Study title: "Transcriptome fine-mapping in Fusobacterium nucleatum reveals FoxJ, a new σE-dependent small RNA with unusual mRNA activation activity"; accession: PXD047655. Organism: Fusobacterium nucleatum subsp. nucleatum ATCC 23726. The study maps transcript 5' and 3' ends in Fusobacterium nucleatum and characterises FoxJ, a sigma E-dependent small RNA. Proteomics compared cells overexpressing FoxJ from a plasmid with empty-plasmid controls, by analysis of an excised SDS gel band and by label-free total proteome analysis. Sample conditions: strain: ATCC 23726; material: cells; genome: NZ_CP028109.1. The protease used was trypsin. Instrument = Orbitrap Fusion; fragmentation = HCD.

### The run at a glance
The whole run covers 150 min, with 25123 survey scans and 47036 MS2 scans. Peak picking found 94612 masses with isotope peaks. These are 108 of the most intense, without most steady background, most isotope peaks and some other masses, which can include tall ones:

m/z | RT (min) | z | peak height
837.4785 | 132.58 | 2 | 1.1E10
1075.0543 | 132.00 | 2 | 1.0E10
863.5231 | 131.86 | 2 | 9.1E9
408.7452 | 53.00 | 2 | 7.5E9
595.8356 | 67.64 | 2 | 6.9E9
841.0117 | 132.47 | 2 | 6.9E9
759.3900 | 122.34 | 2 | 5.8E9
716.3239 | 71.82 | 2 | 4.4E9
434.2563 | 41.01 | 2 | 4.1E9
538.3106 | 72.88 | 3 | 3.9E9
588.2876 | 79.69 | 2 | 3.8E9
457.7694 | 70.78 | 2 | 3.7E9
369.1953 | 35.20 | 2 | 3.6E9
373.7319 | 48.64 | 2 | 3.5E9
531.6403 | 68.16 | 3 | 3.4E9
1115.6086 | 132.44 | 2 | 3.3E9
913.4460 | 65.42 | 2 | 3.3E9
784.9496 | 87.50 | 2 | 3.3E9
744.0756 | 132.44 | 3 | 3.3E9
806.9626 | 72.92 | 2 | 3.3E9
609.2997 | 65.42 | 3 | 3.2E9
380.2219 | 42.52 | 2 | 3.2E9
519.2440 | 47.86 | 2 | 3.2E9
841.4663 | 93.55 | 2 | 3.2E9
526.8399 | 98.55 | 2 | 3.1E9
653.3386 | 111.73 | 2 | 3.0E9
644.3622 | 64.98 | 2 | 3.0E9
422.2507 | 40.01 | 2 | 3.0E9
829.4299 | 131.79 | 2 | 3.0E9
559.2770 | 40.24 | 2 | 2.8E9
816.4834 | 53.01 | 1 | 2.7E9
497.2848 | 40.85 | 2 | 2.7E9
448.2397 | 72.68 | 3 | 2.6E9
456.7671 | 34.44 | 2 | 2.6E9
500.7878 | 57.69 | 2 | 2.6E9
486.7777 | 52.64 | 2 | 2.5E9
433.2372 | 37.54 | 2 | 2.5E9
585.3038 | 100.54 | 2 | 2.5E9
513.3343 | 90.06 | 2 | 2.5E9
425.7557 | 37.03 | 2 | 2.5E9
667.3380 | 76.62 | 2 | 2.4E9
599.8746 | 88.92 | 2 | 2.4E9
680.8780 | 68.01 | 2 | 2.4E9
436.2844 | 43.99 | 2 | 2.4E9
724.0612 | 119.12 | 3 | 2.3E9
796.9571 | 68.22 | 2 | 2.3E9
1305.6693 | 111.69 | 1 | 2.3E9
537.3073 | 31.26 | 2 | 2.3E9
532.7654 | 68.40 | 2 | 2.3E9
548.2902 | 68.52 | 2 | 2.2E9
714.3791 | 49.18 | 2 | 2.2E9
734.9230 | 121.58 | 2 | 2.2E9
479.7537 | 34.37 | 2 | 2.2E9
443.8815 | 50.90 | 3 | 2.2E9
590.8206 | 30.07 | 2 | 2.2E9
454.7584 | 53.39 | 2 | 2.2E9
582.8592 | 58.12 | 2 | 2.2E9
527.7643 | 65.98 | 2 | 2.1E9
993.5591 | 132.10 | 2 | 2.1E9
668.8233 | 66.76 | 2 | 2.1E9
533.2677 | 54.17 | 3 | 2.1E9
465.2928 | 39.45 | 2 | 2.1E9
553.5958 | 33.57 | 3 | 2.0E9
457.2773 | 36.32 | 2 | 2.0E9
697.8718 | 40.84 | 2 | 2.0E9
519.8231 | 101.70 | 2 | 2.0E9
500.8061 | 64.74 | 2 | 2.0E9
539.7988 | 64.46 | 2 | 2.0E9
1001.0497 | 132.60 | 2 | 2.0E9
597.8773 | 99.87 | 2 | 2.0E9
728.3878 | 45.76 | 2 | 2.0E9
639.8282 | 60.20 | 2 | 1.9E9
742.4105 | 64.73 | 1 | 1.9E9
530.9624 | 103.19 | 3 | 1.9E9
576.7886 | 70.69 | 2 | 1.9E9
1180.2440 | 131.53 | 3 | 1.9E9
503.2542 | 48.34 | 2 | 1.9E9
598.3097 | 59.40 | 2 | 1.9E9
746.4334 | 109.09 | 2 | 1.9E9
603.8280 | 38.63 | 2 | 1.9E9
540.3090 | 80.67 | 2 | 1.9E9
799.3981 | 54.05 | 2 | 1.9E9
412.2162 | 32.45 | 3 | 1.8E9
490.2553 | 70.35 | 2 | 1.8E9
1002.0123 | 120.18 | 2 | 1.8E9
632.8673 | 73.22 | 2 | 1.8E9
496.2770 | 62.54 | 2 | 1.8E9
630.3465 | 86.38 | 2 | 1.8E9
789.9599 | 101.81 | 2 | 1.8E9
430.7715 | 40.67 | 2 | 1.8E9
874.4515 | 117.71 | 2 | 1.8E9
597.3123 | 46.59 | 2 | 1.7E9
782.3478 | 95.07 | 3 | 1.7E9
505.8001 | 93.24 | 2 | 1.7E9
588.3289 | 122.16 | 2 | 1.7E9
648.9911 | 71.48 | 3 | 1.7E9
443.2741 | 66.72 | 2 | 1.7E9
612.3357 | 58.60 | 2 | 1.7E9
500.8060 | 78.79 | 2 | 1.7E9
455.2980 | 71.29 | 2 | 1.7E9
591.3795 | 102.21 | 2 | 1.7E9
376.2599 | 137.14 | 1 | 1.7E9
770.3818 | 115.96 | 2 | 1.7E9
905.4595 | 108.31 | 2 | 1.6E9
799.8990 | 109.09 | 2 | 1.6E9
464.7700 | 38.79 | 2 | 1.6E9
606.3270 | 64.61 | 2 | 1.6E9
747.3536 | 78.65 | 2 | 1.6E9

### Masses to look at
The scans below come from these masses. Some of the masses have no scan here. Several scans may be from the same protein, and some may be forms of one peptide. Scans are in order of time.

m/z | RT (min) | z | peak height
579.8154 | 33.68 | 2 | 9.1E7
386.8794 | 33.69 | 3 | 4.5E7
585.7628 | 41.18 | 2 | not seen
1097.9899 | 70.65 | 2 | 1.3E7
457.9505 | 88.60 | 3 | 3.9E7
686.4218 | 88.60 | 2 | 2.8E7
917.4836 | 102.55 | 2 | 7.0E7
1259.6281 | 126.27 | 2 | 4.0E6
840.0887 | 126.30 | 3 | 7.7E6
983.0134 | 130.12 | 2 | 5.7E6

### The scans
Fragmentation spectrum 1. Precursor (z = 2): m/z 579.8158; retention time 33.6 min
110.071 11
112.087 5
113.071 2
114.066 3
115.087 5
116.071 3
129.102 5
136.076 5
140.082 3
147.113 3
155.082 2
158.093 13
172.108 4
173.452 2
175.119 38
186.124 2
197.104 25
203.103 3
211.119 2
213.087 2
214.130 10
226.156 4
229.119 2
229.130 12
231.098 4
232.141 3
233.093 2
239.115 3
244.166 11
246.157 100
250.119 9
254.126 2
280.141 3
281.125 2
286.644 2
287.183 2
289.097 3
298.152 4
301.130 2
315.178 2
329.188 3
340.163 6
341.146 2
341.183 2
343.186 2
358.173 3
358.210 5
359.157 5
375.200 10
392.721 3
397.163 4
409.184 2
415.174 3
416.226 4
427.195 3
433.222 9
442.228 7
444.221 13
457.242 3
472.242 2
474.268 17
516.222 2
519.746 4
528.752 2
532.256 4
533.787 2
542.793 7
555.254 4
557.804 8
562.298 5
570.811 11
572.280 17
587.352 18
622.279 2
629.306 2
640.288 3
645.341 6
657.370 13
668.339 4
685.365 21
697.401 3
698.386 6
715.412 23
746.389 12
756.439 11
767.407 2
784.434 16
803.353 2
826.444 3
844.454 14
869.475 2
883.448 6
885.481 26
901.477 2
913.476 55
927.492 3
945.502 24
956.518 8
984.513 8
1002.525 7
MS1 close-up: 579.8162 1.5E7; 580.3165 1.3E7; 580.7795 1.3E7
Peak assignments: 112.087 (immonium R-NH3), 158.093 (y1-NH3), 175.119 (y1), 197.104 (b2-NH3), 203.103 (TE-CO internal), 213.087 (TE-H2O internal), 214.130 (b2), 229.119 (VE internal), 229.130 (y2-NH3), 231.098 (TE internal), 246.157 (y2), 286.644 (b5++), 287.183 (a3), 298.152 (b3-NH3), 315.178 (b3), 341.146 (TEQ-H2O internal), 343.186 (b6++), 358.173 (y3-NH3), 358.210 (y6++), 359.157 (TEQ internal), 375.200 (y3), 392.721 (b7++), 416.226 (a4), 427.195 (b4-NH3), 444.221 (b4), 457.242 (b8++), 472.242 (TEQI internal), 474.268 (y4), 542.793 (y9-NH3++), 555.254 (b5-NH3), 570.811 (p-H2O++), 572.280 (b5), 587.352 (y5), 657.370 (a6), 668.339 (b6-NH3), 685.365 (b6), 697.401 (y6-H2O), 698.386 (y6-NH3), 715.412 (y6), 756.439 (a7), 767.407 (b7-NH3), 784.434 (b7), 826.444 (y7-H2O), 844.454 (y7), 885.481 (a8), 913.476 (b8), 927.492 (y8-H2O), 945.502 (y8), 956.518 (a9), 984.513 (b9)
Best candidate: GRTEQIVEAR
ID confidence: 0.99

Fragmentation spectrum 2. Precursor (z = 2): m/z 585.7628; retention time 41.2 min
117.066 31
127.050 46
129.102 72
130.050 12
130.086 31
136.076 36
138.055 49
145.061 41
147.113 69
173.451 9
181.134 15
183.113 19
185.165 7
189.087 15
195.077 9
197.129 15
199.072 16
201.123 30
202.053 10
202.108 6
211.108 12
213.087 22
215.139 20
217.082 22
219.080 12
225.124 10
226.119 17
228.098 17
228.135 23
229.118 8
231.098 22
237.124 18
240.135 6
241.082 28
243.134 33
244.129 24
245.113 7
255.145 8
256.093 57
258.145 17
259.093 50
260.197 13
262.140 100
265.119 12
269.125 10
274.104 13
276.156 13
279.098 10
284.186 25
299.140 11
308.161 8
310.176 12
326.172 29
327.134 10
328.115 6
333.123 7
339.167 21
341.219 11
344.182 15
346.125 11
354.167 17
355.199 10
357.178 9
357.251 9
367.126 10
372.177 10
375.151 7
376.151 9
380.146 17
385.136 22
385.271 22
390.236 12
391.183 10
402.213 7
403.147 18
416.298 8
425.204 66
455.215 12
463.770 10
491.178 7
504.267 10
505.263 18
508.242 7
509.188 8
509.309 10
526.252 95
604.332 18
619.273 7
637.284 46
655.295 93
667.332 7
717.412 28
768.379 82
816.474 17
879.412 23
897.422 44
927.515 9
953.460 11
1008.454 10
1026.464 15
Peak assignments: 117.066 (a2), 127.050 (b2-H2O), 129.102 (y1-H2O), 130.086 (y1-NH3), 136.076 (immonium Y), 145.061 (b2), 147.113 (y1), 189.087 (SE-CO internal), 199.072 (SE-H2O internal), 213.087 (ET-H2O internal), 215.139 (EI-CO internal), 217.082 (SE internal), 225.124 (EI-H2O internal), 231.098 (ET internal), 237.124 (TY-CO internal), 241.082 (EE-H2O internal), 243.134 (EI internal), 244.129 (y2-H2O), 245.113 (y2-NH3), 256.093 (b3-H2O), 259.093 (EE internal), 262.140 (y2), 265.119 (TY internal), 274.104 (b3), 279.098 (YD internal), 326.172 (IET-H2O internal), 328.115 (SEE-H2O internal), 344.182 (IET internal), 346.125 (SEE internal), 354.167 (EEI-H2O internal), 372.177 (EEI internal), 375.151 (a4), 380.146 (TYD internal), 385.136 (b4-H2O), 403.147 (b4), 425.204 (y3), 508.242 (y4-H2O), 509.188 (ETYD internal), 526.252 (y4), 637.284 (y5-H2O), 655.295 (y5), 768.379 (y6), 879.412 (y7-H2O), 897.422 (y7), 1008.454 (y8-H2O), 1026.464 (y8)
Best candidate: GSEEIETYDK
ID confidence: 0.99

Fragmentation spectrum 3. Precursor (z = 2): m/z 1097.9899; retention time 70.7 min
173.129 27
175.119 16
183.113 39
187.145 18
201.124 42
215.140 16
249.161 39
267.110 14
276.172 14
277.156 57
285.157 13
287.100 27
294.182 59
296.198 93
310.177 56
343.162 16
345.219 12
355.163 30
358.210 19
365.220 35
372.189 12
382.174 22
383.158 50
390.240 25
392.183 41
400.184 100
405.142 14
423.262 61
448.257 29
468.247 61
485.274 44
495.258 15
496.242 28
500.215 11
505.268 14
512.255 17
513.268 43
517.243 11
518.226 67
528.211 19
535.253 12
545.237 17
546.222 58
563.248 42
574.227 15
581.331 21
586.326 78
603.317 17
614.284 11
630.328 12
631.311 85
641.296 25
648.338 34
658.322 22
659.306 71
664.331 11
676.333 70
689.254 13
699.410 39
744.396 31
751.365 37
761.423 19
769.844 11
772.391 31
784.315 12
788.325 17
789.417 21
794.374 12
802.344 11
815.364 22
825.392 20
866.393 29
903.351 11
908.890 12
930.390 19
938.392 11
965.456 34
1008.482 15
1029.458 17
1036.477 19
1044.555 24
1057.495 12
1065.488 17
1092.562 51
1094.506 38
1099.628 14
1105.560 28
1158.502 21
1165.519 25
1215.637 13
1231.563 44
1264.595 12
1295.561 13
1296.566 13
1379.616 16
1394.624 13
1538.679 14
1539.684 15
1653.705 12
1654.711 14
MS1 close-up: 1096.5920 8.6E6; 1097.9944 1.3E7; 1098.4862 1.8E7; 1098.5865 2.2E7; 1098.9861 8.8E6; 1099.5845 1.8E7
Peak assignments: none
Best candidate: not identified
Part of the spectrum fits: VTLYDGSYHEVDSSEM[+15.9949]AFK, charge 2, m/z 1097.48; its peaks: 201.124 (b2), 294.182 (y2), 365.220 (y3), 512.255 (y4), 641.296 (y5), 815.364 (y7), 930.390 (y8), 1029.458 (y9), 1036.477 (b9), 1158.502 (y10), 1165.519 (b10), 1295.561 (y11), 1379.616 (b12)

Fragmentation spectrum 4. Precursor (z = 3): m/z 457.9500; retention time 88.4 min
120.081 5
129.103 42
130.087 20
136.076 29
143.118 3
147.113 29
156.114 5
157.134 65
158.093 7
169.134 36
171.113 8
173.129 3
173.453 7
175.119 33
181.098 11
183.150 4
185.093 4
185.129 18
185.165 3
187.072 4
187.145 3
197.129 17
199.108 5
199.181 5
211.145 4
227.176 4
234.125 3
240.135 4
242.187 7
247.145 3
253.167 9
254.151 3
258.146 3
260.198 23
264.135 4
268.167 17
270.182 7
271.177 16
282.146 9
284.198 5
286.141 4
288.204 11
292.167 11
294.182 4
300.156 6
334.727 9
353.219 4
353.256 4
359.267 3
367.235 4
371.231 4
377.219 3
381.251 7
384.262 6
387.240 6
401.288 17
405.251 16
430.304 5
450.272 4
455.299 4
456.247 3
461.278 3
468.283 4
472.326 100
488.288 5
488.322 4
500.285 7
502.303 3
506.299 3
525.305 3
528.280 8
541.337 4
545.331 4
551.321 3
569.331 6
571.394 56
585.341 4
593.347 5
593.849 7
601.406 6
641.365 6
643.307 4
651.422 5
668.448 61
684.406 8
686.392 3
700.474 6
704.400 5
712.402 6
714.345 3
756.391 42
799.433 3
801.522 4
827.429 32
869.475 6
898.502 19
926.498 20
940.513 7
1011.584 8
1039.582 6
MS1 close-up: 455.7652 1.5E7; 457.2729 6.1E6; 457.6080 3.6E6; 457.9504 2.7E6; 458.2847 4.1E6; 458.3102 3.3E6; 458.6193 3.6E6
Peak assignments: 136.076 (immonium Y), 158.093 (y1-NH3), 175.119 (y1), 268.167 (PVA internal), 271.177 (y2-NH3), 282.146 (PTT-H2O internal), 284.198 (VAL internal), 288.204 (y2), 292.167 (b2), 300.156 (PTT internal), 334.727 (y6++), 381.251 (PVAL internal), 384.262 (y3-NH3), 387.240 (b3-H2O), 401.288 (y3), 405.251 (b3), 455.299 (y4-NH3), 472.326 (y4), 502.303 (b4), 571.394 (y5), 585.341 (b5-H2O), 651.422 (y6-NH3), 668.448 (y6), 686.392 (b6-H2O), 704.400 (b6)
Best candidate: YKLPTTPVALLR
ID confidence: 0.99

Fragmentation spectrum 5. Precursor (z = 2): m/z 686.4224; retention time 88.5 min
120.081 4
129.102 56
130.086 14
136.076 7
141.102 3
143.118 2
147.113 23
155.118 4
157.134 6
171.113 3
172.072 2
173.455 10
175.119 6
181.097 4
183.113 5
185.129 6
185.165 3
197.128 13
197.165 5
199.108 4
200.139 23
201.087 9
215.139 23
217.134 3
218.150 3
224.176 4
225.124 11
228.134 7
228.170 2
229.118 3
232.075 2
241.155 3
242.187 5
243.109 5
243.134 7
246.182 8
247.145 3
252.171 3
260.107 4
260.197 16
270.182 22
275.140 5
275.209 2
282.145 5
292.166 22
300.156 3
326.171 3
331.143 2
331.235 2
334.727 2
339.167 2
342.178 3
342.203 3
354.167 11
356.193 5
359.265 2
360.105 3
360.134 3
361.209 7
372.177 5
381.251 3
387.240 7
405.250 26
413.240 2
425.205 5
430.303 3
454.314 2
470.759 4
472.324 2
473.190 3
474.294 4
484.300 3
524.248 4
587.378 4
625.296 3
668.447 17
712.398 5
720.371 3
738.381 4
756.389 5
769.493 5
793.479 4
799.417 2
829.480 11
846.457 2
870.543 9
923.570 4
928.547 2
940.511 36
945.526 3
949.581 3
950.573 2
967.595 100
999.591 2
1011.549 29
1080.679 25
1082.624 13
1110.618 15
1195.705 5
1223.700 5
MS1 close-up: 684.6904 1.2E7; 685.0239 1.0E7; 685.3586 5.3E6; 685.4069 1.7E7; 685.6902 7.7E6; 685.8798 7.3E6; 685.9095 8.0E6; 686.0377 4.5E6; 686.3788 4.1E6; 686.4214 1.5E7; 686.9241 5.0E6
The same neutral mass as scan 4, in a different charge state and at about the same time. Recurring here: scan 4's b2, b3, y1, y4, y6 and y6++.
Peak assignments: 136.076 (immonium Y), 175.119 (y1), 275.140 (b2-NH3), 282.145 (PTT-H2O internal), 292.166 (b2), 300.156 (PTT internal), 334.727 (y6++), 381.251 (PVAL internal), 387.240 (b3-H2O), 405.250 (b3), 413.240 (LPTT internal), 454.314 (y4-H2O), 472.324 (y4), 484.300 (y9++), 668.447 (y6), 769.493 (y7), 870.543 (y8), 949.581 (y9-H2O), 950.573 (y9-NH3), 967.595 (y9), 1080.679 (y10)
Best candidate: YKLPTTPVALLR
ID confidence: 0.99

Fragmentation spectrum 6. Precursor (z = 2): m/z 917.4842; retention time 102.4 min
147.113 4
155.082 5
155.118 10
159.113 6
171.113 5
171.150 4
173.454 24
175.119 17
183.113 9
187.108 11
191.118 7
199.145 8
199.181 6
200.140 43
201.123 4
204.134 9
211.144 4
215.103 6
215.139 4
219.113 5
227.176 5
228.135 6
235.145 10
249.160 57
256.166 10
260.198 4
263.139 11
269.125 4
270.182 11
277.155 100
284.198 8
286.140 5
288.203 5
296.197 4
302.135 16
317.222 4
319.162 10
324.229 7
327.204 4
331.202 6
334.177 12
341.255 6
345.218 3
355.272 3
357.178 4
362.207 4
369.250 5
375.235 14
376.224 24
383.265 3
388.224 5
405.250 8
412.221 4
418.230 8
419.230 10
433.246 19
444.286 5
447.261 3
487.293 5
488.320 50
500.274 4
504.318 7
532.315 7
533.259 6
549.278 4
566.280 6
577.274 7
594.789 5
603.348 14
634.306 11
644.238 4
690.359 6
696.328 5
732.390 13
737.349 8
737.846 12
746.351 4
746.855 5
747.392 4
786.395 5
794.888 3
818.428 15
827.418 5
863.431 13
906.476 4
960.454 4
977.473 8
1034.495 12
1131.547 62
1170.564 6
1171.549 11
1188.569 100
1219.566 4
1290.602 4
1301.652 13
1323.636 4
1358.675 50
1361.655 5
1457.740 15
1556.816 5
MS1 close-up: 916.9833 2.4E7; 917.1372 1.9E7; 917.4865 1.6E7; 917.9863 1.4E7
Peak assignments: 155.082 (GP internal), 171.113 (GI internal), 171.150 (VV-CO internal), 175.119 (y1), 183.113 (IS-H2O internal), 199.145 (VV internal), 201.123 (IS internal), 228.135 (GIG internal), 235.145 (YV-CO internal), 249.160 (a2), 256.166 (VVG internal), 263.139 (YV internal), 269.125 (PGN internal), 270.182 (VGI internal), 277.155 (b2), 288.203 (y2), 327.204 (VGIG internal), 362.207 (YVV internal), 369.250 (VVGI internal), 375.235 (y3), 376.224 (b3), 419.230 (YVVG internal), 488.320 (y4), 504.318 (a5), 532.315 (b5), 566.280 (y10++), 594.789 (y11++), 603.348 (y5), 644.238 (PGNMED internal), 732.390 (y6), 863.431 (y7), 960.454 (y8-NH3), 977.473 (y8), 1034.495 (y9), 1131.547 (y10), 1170.564 (y11-H2O), 1171.549 (y11-NH3), 1188.569 (y11), 1301.652 (y12), 1358.675 (y13), 1457.740 (y14), 1556.816 (y15)
Best candidate: IYVVGIGPGNMEDISIR with an M+1 precursor
ID confidence: 0.99

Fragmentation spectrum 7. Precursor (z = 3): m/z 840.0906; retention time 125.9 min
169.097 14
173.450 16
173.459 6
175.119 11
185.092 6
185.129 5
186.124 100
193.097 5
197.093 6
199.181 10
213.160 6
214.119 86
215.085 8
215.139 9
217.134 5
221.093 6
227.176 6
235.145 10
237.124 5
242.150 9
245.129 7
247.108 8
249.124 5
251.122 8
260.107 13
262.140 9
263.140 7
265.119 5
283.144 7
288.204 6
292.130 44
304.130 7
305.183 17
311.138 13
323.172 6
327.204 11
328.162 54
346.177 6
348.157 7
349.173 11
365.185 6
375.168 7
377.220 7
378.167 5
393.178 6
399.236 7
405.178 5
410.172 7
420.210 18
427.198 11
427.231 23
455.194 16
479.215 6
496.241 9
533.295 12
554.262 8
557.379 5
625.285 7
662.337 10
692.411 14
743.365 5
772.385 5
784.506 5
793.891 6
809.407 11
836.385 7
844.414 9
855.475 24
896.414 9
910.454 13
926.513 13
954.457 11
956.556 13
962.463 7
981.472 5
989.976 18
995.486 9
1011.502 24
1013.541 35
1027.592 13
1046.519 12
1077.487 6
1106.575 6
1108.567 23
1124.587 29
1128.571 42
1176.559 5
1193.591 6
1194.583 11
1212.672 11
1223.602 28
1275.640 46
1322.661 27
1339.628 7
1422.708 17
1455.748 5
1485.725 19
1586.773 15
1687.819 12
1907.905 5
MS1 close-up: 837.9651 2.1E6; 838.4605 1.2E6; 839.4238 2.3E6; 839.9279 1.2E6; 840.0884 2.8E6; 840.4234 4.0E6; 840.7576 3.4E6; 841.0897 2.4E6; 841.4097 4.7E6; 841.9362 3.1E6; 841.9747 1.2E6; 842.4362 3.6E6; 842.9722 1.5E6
Peak assignments: 185.129 (IA internal), 186.124 (a2), 193.097 (GY-CO internal), 197.093 (b2-NH3), 213.160 (VI internal), 214.119 (b2), 221.093 (GY internal), 235.145 (YV-CO internal), 237.124 (YT-CO internal), 242.150 (IAG internal), 247.108 (YT-H2O internal), 262.140 (y2), 263.140 (YV internal), 265.119 (YT internal), 292.130 (AGY internal), 311.138 (b3-NH3), 327.204 (NVI internal), 328.162 (b3), 349.173 (y3), 378.167 (YVD internal), 393.178 (AGYT internal), 399.236 (a4), 427.231 (b4), 479.215 (y4-NH3), 496.241 (y4), 625.285 (y5), 743.365 (y12++), 793.891 (y13++), 844.414 (y14++), 896.414 (y7), 954.457 (y16++), 989.976 (y17++), 995.486 (y8), 1046.519 (y18++), 1108.567 (y9), 1223.602 (y10), 1322.661 (y11), 1485.725 (y12), 1586.773 (y13), 1687.819 (y14), 1907.905 (y16)
Best candidate: NVNVIAGYTTYVDLVRDEFSDK
ID confidence: 0.99

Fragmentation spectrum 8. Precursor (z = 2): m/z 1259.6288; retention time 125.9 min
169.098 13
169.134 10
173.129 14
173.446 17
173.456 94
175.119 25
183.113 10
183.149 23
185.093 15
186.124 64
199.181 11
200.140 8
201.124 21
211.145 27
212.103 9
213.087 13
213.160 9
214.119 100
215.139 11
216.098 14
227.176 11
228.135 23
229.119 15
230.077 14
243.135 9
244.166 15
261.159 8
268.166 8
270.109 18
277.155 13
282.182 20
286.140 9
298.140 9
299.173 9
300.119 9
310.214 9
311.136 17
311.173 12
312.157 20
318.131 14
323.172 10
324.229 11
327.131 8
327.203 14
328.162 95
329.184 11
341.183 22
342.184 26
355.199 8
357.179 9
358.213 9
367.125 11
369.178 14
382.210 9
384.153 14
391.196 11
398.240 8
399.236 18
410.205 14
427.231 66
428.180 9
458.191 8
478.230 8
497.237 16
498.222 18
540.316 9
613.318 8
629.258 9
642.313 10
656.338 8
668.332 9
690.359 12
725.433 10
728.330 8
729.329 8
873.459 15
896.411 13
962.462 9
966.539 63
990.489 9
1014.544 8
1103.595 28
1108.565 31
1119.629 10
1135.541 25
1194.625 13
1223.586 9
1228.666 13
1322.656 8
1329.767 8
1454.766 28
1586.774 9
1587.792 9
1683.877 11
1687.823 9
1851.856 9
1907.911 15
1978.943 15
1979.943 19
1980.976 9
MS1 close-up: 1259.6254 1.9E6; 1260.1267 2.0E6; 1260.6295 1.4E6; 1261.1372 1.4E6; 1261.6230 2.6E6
Same neutral mass as scan 7, at another charge and at about the same time. Recurring here: scan 7's b4, y7, y9, y10, y11, y13, y14 and y16.
Peak assignments: 186.124 (a2), 214.119 (b2), 311.136 (b3-NH3), 327.203 (NVI internal), 328.162 (b3), 398.240 (NVIA internal), 399.236 (a4), 410.205 (b4-NH3), 427.231 (b4), 478.230 (y4-H2O), 540.316 (b5), 896.411 (y7), 1108.565 (y9), 1223.586 (y10), 1322.656 (y11), 1586.774 (y13), 1687.823 (y14), 1907.911 (y16), 1978.943 (y17), 1979.943 (y17 13C)
Best candidate: NVNVIAGYTTYVDLVRDEFSDK
ID confidence: 0.99

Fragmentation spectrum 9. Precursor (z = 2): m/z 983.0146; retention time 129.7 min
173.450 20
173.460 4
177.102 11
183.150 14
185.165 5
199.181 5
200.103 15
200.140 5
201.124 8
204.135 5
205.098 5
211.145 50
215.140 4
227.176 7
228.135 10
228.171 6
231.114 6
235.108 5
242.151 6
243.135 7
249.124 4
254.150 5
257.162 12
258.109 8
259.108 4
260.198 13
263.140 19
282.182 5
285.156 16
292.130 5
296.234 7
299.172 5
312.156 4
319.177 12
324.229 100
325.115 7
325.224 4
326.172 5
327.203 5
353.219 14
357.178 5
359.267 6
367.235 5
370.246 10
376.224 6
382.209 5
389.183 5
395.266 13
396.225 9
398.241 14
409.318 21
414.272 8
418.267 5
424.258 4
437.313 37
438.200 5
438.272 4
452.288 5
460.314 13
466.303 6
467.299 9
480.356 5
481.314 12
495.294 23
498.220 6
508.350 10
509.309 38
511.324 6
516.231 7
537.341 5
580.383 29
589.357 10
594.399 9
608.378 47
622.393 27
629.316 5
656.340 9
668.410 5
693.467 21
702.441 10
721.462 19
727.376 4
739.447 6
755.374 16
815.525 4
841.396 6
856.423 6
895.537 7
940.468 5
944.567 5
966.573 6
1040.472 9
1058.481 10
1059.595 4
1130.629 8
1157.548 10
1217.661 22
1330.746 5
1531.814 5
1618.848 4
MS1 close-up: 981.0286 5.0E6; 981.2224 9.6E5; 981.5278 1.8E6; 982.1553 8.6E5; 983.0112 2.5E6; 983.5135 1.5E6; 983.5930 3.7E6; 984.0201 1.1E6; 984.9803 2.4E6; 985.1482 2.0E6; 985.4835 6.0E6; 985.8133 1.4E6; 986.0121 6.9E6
Peak assignments: 200.103 (b3), 260.198 (y2), 359.267 (y3), 460.314 (y4), 589.357 (y5), 702.441 (y6), 815.525 (y7), 944.567 (y8), 1059.595 (y9), 1130.629 (y10), 1217.661 (y11), 1330.746 (y12), 1531.814 (y14), 1618.848 (y15)
Best candidate: AAGFSSNLSADEILETVLK
ID confidence: 0.90

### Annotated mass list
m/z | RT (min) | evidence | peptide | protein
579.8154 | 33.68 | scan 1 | GRTEQIVEAR | cobJ
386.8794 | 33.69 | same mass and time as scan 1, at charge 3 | GRTEQIVEAR | cobJ
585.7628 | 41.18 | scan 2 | GSEEIETYDK | DHHA1 domain protein (D5RA55)
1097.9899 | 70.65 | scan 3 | not assigned | -
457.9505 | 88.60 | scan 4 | YKLPTTPVALLR | cobJ
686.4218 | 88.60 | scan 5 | YKLPTTPVALLR | cobJ
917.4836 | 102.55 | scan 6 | IYVVGIGPGNMEDISIR with an M+1 precursor | cobJ
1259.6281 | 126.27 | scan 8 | NVNVIAGYTTYVDLVRDEFSDK | cobJ
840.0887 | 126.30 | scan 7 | NVNVIAGYTTYVDLVRDEFSDK | cobJ
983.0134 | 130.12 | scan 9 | AAGFSSNLSADEILETVLK | DHHA1 domain protein (D5RA55)

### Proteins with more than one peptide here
- Scans 1, 4, 5, 6, 7 and 8: 4 peptides of Precorrin-3B C(17)-methyltransferase (cobJ, D5R9Z3). These scans cover residues 6-22, 29-50, 167-176 and 182-193 of its 249 residues.
- Scans 2 and 9: 2 peptides of DHHA1 domain protein (HMPREF0397_0090, D5RA55). These scans cover residues 70-79 and 301-319 of its 321 residues.